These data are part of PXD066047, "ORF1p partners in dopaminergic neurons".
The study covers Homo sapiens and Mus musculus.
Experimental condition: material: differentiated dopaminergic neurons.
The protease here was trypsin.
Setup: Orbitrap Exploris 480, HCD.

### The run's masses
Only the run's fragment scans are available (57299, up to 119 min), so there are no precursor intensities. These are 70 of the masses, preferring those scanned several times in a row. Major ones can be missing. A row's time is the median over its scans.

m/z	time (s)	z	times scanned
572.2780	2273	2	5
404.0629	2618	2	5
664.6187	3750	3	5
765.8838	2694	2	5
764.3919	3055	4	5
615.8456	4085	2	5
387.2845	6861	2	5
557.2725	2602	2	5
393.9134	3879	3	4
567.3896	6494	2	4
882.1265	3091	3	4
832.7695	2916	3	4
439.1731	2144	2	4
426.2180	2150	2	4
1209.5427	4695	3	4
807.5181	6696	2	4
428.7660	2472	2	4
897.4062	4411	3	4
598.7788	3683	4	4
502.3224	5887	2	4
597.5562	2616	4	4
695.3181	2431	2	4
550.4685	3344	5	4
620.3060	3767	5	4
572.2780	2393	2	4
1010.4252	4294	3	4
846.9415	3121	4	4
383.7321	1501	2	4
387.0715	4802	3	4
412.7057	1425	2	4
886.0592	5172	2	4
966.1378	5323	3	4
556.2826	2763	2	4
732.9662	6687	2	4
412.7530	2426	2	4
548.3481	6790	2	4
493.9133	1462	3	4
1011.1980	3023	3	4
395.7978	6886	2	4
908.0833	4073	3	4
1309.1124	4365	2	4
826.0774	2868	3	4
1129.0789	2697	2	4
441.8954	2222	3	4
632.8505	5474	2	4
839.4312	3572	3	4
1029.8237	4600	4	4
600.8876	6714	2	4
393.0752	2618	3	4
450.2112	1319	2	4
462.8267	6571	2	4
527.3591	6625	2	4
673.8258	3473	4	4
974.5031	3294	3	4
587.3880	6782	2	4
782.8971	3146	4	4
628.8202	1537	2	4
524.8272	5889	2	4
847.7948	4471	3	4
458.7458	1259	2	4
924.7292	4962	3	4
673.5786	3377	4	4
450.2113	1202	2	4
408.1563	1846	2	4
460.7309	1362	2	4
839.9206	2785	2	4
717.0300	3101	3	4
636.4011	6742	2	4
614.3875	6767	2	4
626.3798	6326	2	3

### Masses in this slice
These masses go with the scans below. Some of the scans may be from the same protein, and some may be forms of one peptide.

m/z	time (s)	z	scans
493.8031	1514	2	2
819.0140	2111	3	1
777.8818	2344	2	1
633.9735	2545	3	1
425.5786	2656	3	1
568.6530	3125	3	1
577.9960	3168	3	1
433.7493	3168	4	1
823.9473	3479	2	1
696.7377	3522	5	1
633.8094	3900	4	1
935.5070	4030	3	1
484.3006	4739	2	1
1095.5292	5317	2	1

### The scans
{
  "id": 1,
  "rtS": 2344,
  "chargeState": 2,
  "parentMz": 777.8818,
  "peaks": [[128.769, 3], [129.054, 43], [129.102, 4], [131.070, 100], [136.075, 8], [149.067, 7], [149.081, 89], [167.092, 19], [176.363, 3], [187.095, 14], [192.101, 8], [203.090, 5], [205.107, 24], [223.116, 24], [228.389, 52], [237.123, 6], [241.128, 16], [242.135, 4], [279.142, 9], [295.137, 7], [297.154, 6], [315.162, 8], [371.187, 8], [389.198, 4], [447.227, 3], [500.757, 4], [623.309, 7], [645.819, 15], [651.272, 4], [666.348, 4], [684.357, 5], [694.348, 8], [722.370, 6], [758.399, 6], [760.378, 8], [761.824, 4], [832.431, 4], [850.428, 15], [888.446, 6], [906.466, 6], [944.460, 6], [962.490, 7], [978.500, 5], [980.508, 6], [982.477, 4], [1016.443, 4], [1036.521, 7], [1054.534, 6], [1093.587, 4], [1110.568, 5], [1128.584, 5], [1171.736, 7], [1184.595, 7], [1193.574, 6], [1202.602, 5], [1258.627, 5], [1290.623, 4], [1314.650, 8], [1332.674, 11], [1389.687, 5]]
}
Marked peaks: 129.10 [y1-18]; 136.08 [imm. Y]; 237.12 [a2]; 623.31 [y6]; 645.82 [y13^2]; 694.35 [y7]; 832.43 [y9-18]; 850.43 [y9]; 978.50 [y10]; 1193.57 [b11]; 1290.62 [y13]
Best match: YTPSQQGVAFNSGAK, 0.90
From: SNW domain-containing protein 1 (SNW1, Q13573)

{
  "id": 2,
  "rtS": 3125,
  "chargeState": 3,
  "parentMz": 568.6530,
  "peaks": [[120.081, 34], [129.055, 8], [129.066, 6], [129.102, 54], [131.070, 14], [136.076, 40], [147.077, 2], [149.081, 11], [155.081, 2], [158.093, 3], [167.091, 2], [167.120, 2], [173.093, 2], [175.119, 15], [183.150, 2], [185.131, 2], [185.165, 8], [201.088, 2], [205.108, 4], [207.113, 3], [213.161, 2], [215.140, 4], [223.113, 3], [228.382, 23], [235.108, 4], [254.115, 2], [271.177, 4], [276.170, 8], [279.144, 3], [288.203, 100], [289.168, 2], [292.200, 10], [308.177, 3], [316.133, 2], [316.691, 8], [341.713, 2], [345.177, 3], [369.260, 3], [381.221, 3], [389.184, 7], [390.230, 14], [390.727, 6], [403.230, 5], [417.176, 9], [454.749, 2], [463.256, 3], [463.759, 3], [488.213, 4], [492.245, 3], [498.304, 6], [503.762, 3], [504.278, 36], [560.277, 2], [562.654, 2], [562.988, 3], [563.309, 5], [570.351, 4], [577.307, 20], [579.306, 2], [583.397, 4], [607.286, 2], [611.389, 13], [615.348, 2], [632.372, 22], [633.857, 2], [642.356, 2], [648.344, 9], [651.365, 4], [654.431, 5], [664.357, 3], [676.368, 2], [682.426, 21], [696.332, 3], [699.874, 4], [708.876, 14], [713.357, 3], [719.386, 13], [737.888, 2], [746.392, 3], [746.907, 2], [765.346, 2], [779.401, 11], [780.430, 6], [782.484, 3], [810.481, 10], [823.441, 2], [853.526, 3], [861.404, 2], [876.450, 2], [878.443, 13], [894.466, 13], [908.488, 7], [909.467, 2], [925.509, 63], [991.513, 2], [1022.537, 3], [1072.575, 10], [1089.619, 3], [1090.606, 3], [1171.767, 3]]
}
Marked peaks: 120.08 [imm. F]; 158.09 [y1-17]; 175.12 [y1]; 185.13 [b3^2]; 185.17 [a2]; 213.16 [b2]; 271.18 [y2-17]; 276.17 [int(FK)]; 288.20 [y2]; 308.18 [y5-17^2]; 316.69 [y5^2]; 341.71 [b6^2]; 345.18 [int(KTD)]; 369.26 [b3]; 381.22 [y6-18^2]; 390.23 [y6^2]; 403.23 [y3]; 454.75 [b8-17^2]; 463.26 [b8^2]; 463.76 [b8^2 13C]; 492.25 [int(DFKT)]; 498.30 [b4]; 504.28 [y4]; 562.65 [prec-18^3]; 562.99 [prec-18^3 13C]; 611.39 [b5]; 615.35 [y5-17]; 632.37 [y5]; 642.36 [b11-18^2]; 651.37 [b11^2]; 654.43 [a6]; 682.43 [b6]; 699.87 [b12-18^2]; 708.88 [b12^2]; 737.89 [y12-17^2]; 746.39 [y12^2]; 782.48 [a7]; 810.48 [b7]; 876.45 [y7-18]; 894.47 [y7]; 908.49 [b8-17]; 925.51 [b8]; 1022.54 [y8]; 1072.58 [b9]
Best match: LVREIAQDFKTDLR, 0.99
From: Histone H3.1 (H3C1, P68431) (or a close relative)

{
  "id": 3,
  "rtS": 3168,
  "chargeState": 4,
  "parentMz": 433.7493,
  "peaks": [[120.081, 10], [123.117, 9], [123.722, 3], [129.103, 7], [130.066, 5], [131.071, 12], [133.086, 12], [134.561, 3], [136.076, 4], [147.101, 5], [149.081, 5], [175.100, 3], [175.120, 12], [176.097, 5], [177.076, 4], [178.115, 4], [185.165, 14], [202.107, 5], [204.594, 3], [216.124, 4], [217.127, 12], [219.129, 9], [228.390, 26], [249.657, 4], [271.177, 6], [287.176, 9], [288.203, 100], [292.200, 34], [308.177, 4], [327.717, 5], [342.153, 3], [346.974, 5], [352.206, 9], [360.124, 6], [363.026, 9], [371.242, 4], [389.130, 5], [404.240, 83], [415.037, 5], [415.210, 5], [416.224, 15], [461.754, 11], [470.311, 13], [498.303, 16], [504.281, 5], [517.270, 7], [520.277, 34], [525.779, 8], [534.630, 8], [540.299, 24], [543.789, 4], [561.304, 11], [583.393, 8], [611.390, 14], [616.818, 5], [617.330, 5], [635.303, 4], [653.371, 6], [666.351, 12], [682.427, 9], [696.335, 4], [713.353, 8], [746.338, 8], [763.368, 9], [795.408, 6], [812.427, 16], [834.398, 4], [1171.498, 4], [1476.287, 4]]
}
Relative to scan 2, the neutral mass is about 28.03 Da heavier. Shared peaks include that scan's b4, b5, b6, y1, y2 and y4. Shifted by that mass, divided by the ion's charge: that scan's y6^2 to 404.24.
Marked peaks: 120.08 [imm. F]; 175.12 [y1]; 185.17 [a2]; 249.66 [b4^2]; 271.18 [y2-17]; 288.20 [y2]; 308.18 [y7^3]; 404.24 [y6^2]; 461.75 [y7^2]; 470.31 [a4]; 498.30 [b4]; 504.28 [y4]; 517.27 [y8-17^2]; 520.28 [int(DFK(me2)T)]; 525.78 [y8^2]; 540.30 [y13^3]; 561.30 [y9^2]; 583.39 [a5]; 611.39 [b5]; 682.43 [b6]
Best match: LVREIAQDFK(me2)TDLR, 0.85
From: Histone H3.1 (H3C1, P68431) (or a close relative)

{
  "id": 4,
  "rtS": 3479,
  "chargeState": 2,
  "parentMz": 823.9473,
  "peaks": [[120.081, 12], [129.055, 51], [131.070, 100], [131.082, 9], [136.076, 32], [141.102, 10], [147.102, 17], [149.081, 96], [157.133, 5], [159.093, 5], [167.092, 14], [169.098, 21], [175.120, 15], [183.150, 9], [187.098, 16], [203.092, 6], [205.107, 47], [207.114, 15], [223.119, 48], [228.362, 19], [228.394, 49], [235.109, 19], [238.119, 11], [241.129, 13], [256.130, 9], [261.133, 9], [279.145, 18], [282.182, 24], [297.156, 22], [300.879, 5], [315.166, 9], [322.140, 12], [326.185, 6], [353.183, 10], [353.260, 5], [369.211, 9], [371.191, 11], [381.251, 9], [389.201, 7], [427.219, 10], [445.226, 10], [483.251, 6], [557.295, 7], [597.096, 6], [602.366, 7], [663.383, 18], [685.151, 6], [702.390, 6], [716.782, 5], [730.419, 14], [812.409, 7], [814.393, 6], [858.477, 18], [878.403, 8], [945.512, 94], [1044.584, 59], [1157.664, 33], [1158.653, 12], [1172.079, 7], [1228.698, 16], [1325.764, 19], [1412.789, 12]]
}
Marked peaks: none
Best match: unidentified

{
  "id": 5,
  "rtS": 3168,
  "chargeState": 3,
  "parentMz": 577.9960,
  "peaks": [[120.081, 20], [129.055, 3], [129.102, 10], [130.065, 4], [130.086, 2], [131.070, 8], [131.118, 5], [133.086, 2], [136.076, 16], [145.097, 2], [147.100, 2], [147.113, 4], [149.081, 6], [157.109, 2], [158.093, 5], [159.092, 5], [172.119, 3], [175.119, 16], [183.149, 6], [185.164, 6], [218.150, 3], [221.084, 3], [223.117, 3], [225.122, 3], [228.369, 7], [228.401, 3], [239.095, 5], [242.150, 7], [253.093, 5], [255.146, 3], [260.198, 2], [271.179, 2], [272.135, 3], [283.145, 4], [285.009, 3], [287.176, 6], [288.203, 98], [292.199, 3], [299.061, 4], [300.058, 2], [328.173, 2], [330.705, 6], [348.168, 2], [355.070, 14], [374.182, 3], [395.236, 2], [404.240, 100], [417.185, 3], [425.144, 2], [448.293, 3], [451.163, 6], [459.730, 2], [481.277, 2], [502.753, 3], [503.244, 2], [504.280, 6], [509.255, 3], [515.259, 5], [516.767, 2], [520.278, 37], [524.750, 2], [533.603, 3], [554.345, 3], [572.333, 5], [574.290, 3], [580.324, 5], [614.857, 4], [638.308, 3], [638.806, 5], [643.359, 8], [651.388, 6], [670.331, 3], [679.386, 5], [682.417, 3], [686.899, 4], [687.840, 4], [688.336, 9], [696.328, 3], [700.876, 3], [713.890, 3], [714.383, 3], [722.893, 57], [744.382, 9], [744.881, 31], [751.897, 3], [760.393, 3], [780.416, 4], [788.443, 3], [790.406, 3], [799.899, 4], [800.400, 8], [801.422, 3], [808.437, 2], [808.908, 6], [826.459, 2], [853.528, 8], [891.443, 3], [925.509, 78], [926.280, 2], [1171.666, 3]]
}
Marked peaks: 120.08 [imm. F]; 157.11 [y1-18]; 158.09 [y1-17]; 175.12 [y1]; 185.16 [a2]; 271.18 [y2-17]; 288.20 [y2]; 330.71 [y5^2]; 395.24 [y6-18^2]; 404.24 [y6^2]; 481.28 [b4-17]; 504.28 [y4]; 520.28 [int(DFK(me2)T)]; 614.86 [b10^2]; 713.89 [b12-18^2]; 714.38 [b12-17^2]; 722.89 [b12^2]; 751.90 [y12-17^2]; 925.51 [b8]
Best match: LVREIAQDFK(me2)TDLR, 0.40
From: Histone H3.1 (H3C1, P68431) (or a close relative), if the peptide is right

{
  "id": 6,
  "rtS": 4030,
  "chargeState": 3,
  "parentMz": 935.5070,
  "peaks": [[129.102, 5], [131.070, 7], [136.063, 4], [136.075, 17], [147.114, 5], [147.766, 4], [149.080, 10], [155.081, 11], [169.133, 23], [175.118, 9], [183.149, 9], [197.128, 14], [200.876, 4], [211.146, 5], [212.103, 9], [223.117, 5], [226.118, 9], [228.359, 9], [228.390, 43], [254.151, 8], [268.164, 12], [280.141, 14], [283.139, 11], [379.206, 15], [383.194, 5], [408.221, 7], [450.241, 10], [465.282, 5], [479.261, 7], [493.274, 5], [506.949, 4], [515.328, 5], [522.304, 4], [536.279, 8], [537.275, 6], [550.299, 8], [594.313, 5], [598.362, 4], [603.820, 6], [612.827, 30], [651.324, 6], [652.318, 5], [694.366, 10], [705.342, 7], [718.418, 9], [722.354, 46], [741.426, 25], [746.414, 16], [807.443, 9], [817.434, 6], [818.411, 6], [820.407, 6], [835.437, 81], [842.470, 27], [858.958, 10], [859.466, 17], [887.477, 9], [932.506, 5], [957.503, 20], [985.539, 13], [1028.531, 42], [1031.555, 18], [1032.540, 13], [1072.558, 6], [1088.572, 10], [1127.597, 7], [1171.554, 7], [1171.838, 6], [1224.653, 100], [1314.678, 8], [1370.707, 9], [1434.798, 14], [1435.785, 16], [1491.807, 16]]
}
Marked peaks: 175.12 [y1]; 1127.60 [y9]
Best match: SVQVAAPGSAGLGPERLSPEELVRQTR, 0.35

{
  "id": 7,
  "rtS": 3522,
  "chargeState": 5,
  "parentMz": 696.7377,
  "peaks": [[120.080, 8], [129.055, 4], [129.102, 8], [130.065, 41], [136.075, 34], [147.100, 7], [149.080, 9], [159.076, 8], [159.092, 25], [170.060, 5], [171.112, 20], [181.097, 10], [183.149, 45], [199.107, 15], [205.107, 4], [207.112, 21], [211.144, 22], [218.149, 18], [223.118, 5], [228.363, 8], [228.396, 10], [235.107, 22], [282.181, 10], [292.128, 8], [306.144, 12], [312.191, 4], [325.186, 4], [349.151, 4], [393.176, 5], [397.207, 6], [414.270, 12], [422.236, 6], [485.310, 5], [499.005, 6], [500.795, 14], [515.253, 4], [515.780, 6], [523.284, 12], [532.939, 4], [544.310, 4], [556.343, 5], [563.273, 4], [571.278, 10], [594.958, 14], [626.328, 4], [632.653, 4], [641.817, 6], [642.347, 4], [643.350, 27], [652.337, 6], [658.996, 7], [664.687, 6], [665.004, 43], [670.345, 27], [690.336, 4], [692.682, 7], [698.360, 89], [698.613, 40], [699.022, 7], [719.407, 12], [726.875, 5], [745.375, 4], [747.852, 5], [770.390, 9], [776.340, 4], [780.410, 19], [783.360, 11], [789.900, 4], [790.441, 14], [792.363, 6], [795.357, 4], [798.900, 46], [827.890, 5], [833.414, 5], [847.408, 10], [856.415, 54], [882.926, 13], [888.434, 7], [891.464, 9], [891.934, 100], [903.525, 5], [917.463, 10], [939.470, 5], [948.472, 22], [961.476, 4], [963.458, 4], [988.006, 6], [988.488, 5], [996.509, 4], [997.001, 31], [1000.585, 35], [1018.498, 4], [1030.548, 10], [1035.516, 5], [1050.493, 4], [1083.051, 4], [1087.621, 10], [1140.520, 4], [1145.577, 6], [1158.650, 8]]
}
Marked peaks: none
Best match: none found

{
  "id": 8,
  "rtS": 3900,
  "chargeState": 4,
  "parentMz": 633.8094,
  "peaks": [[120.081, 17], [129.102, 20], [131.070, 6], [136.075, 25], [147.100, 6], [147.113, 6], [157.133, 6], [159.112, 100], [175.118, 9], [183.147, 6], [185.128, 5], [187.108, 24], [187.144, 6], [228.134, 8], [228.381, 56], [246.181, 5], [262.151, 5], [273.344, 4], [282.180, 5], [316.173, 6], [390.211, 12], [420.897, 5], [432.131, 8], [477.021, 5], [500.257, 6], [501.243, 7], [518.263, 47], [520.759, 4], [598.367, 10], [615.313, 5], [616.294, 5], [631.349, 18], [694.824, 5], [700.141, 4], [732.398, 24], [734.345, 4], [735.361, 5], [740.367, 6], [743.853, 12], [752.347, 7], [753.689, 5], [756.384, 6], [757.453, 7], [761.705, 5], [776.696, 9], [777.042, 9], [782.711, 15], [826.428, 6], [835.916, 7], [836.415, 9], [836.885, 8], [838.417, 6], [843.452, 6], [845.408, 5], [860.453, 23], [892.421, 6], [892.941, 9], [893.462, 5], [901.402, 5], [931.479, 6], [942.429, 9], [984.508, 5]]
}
Marked peaks: 120.08 [imm. F]; 136.08 [imm. Y]; 159.11 [a2]; 175.12 [y1]; 187.11 [b2]; 262.15 [y2]; 316.17 [y5^2]; 390.21 [y3]; 432.13 [int(SDND)]; 500.26 [y4-18]; 501.24 [y4-17]; 518.26 [y4]; 631.35 [y5]; 732.40 [y6]; 753.69 [y18^3]; 782.71 [y19^3]; 836.89 [b14^2]; 860.45 [y7]; 892.94 [y14-17^2]; 931.48 [y8]; 942.43 [b16-18^2]
Best match: SVSDNDIRKYEM(ox)FAQTLQQSR, 0.99
From: Transitional endoplasmic reticulum ATPase (VCP, P55072)

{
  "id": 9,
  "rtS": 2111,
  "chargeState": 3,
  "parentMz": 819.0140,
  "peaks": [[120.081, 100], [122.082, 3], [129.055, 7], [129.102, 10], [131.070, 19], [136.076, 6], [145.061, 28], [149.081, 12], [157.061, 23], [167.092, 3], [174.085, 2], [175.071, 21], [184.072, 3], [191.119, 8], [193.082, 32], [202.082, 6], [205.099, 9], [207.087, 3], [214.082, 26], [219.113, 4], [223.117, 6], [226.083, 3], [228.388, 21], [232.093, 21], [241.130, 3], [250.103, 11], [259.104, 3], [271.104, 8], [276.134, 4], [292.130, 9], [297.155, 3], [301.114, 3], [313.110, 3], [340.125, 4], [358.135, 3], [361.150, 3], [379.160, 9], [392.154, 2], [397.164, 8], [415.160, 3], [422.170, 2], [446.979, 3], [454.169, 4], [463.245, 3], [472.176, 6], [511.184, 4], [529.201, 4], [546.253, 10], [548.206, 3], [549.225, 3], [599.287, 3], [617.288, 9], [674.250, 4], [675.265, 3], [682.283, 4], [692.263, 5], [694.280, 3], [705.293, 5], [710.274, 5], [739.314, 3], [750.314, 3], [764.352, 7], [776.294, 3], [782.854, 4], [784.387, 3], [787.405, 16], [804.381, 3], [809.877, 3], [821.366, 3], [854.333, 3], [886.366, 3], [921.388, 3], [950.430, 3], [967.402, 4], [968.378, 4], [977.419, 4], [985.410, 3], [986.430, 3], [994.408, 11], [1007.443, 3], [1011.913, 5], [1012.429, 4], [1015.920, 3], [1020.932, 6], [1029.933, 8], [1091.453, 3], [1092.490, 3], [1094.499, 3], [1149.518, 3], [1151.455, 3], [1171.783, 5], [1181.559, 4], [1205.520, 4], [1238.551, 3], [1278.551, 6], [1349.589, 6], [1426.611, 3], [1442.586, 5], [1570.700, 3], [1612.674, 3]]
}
Marked peaks: 120.08 [imm. F]; 136.08 [imm. Y]; 145.06 [int(GS)]; 174.09 [a3]; 175.07 [y2-18]; 184.07 [b3-18]; 191.12 [int(AF-28)]; 193.08 [y2]; 202.08 [b3]; 205.10 [int(FG)]; 219.11 [int(AF)]; 232.09 [y3-18]; 250.10 [y3]; 259.10 [int(SGGG)]; 271.10 [b4-18]; 276.13 [int(AFG)]; 292.13 [int(FGS)]; 358.14 [b5-18]; 379.16 [y4-18]; 397.16 [y4]; 415.16 [b6-18]; 472.18 [b7-18]; 529.20 [b8-18]; 682.28 [a9]; 692.26 [b9-18]; 710.27 [b9]; 854.33 [b11]; 921.39 [b24-17^2]; 968.38 [b13]; 985.41 [b25-18^2]; 994.41 [b25^2]; 1020.93 [b26-18^2]; 1029.93 [b26^2]; 1094.50 [y12-18]; 1151.46 [b16-18]; 1181.56 [y13-18]; 1442.59 [b19]; 1570.70 [b20]
Best match: GGSSSGGGYGSGGGGSSSVKGSSGEAFGSS, 0.90
From: Keratin, type II cytoskeletal 2 epidermal (KRT2, P35908) (or a close relative), a common contaminant

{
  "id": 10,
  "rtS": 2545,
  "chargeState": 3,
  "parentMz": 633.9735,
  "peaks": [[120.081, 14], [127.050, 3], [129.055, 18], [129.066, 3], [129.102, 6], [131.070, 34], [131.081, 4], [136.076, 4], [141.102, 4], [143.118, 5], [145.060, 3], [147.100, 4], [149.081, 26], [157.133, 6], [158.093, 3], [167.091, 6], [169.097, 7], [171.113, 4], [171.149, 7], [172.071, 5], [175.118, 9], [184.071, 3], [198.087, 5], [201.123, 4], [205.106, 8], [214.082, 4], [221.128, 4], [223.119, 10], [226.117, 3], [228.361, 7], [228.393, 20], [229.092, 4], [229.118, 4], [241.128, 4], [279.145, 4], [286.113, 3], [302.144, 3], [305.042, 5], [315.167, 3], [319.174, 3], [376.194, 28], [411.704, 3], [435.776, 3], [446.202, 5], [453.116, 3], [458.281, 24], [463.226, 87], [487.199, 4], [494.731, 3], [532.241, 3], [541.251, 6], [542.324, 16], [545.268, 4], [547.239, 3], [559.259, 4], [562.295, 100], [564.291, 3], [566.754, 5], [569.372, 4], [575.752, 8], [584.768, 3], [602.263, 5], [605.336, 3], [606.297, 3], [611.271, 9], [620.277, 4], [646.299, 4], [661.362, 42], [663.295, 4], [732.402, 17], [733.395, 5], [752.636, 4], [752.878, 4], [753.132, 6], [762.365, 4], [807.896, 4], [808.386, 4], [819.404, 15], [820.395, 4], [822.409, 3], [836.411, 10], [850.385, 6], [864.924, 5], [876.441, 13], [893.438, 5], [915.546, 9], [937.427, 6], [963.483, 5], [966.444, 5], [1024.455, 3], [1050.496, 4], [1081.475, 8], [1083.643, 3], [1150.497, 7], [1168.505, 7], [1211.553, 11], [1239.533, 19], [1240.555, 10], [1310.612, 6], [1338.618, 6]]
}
Marked peaks: 120.08 [imm. F]; 127.05 [int(SG-18)]; 143.12 [int(AV-28)]; 145.06 [int(SG)]; 158.09 [y1-17]; 171.11 [int(AV)]; 172.07 [b3]; 175.12 [y1]; 229.09 [b4]; 286.11 [b5]; 302.14 [y3-17]; 315.17 [int(GSAV)]; 319.17 [y3]; 376.19 [y4]; 446.20 [y5-17]; 463.23 [y5]; 532.24 [b13-18^2]; 541.25 [b13^2]; 545.27 [y6-17]; 562.30 [y6]; 575.75 [b14-18^2]; 584.77 [b14^2]; 611.27 [b15-18^2]; 620.28 [b15^2]; 646.30 [b8]; 661.36 [y7]; 732.40 [y8]; 807.90 [y17^2]; 836.41 [y18^2]; 850.39 [b10]; 864.92 [y19^2]; 876.44 [y10]; 893.44 [y20^2]; 937.43 [b11]; 963.48 [y11]; 1024.46 [b12]; 1081.48 [b13]; 1150.50 [b14-18]; 1168.51 [b14]; 1211.55 [a15]; 1239.53 [b15]; 1310.61 [a16]; 1338.62 [b16]
Best match: GGGGGGFRGFSSGSAVVSGGSR, 0.99
From: Keratin, type II cytoskeletal 2 epidermal (KRT2, P35908) (or a close relative), a common contaminant

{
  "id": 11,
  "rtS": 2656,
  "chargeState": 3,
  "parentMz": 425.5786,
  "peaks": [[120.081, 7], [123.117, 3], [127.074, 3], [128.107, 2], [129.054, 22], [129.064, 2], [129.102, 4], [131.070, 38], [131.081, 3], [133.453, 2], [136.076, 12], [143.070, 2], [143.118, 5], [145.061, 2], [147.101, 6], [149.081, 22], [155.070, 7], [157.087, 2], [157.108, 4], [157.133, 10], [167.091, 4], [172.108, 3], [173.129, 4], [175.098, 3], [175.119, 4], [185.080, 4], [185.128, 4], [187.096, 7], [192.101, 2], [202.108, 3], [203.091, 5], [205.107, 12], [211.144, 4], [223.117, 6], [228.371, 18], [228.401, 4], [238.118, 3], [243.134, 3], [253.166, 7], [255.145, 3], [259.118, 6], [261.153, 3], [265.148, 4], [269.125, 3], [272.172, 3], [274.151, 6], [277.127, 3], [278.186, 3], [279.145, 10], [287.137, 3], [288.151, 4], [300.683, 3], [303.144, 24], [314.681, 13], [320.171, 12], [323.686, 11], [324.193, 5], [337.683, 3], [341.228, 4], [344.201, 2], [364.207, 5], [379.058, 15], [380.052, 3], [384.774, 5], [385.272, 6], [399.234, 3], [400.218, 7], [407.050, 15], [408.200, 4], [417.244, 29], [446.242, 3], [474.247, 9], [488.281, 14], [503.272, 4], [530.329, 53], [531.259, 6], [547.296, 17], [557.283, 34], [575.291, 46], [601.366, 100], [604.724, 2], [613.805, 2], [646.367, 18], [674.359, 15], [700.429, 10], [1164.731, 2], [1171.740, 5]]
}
Marked peaks: 136.08 [imm. Y]; 157.13 [int(AL-28)]; 185.13 [int(AL)]; 243.13 [y2-18]; 279.15 [b5-18^2]; 288.15 [b5^2]; 303.14 [b2-17]; 320.17 [b2]; 337.68 [b6^2]; 341.23 [int(ALR)]; 399.23 [y3-18]; 400.22 [y3-17]; 417.24 [y3]; 474.25 [b4]; 530.33 [y4]; 547.30 [a5]; 557.28 [b5-18]; 575.29 [b5]; 601.37 [y5]; 646.37 [a6]; 674.36 [b6]; 700.43 [y6]
Best match: YRPGTVALREI, 0.99
From: Histone H3.1 (H3C1, P68431) (or a close relative)

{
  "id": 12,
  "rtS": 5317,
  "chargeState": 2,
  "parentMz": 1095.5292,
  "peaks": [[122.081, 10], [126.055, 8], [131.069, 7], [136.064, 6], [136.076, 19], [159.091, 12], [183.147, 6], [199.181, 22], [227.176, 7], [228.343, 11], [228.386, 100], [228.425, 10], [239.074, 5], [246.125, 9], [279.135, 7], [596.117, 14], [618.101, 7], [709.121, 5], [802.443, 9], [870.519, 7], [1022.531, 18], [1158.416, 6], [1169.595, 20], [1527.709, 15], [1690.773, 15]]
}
Marked peaks: 136.08 [imm. Y]; 159.09 [imm. W]; 199.18 [a2]; 227.18 [b2]; 802.44 [y7]; 1022.53 [y9]; 1169.60 [y10]; 1527.71 [y13]; 1690.77 [y14]
Best match: LISWYDNEFGYSNRVVDL, 0.90
From: Glyceraldehyde-3-phosphate dehydrogenase (GAPDH, P04406)

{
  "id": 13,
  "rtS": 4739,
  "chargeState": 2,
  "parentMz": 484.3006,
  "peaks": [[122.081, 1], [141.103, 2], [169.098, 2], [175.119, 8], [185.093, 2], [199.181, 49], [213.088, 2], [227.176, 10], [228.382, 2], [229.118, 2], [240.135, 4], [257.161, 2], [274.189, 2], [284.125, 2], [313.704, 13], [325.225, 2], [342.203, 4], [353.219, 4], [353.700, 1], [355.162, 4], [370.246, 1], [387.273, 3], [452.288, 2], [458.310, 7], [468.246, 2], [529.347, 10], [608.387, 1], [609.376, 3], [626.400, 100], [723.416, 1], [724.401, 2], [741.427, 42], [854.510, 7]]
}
Marked peaks: 141.10 [int(PA-28)]; 169.10 [int(PA)]; 175.12 [y1]; 185.09 [int(DP-28)]; 199.18 [a2]; 213.09 [int(DP)]; 227.18 [b2]; 229.12 [int(LD)]; 284.13 [int(DPA)]; 313.70 [y6^2]; 342.20 [b3]; 452.29 [int(PALLG)]; 458.31 [y4]; 529.35 [y5]; 609.38 [y6-17]; 626.40 [y6]; 723.42 [y7-18]; 724.40 [y7-17]; 741.43 [y7]; 854.51 [y8]
Best match: LLDPALLGR, 0.45 or LLDAPLLGR, 0.25

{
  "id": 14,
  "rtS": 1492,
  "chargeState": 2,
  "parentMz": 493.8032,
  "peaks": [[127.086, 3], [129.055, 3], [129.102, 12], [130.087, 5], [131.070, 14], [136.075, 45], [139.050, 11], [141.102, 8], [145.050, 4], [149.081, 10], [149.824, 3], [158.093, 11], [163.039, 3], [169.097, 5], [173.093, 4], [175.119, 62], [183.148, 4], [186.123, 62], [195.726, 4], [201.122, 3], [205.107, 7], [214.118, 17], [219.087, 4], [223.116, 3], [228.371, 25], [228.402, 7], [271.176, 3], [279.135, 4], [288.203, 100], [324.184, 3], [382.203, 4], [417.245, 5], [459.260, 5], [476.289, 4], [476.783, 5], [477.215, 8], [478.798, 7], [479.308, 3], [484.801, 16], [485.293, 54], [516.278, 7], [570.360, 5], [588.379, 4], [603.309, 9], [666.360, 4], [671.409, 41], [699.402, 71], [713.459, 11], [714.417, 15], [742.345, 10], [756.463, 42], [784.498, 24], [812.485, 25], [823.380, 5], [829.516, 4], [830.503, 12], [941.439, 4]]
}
Marked peaks: 158.09 [y1-17]; 169.10 [b2-17]; 175.12 [y1]; 186.12 [b2]; 271.18 [y2-17]; 288.20 [y2]; 417.25 [y3]; 484.80 [prec-18^2]; 485.29 [prec-17^2]; 570.36 [b6]; 671.41 [a7]; 699.40 [b7]; 812.49 [b8]
Best match: KGAVITQ(deam)IR, 0.50 or KQIISELR, 0.40
From: Vigilin (HDLBP, Q00341), if the peptide is right

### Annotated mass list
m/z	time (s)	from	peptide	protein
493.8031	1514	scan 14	KGAVITQ(deam)IR (uncertain)	HDLBP, if the peptide is right
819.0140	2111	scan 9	GGSSSGGGYGSGGGGSSSVKGSSGEAFGSS	KRT2 (or a close relative), a contaminant
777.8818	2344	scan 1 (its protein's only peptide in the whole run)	YTPSQQGVAFNSGAK	SNW1 (rests on one peptide)
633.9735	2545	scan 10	GGGGGGFRGFSSGSAVVSGGSR	KRT2 (or a close relative), a contaminant
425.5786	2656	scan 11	YRPGTVALREI	H3C1 (or a close relative)
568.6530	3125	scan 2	LVREIAQDFKTDLR	H3C1 (or a close relative)
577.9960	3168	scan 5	LVREIAQDFK(me2)TDLR (only a guess)	H3C1 (or a close relative), if the peptide is right
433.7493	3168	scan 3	LVREIAQDFK(me2)TDLR	H3C1 (or a close relative)
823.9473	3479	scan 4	no label	-
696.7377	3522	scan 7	no label	-
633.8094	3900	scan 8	SVSDNDIRKYEM(ox)FAQTLQQSR	VCP
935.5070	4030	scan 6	SVQVAAPGSAGLGPERLSPEELVRQTR (only a guess)	-
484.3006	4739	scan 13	LLDPALLGR (only a guess)	-
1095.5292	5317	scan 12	LISWYDNEFGYSNRVVDL	GAPDH

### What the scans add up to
- Scans 2, 3 and 11: 2 peptides of Histone H3.1 (H3C1, P68431). These scans cover residues 42-52 and 71-84 of its 136 residues. Each could also come from a close relative. Scan 5 may belong here too.
- Scans 9 and 10: 2 peptides of Keratin, type II cytoskeletal 2 epidermal (KRT2, P35908), a common contaminant. These scans cover residues 13-34 and 604-633 of its 639 residues.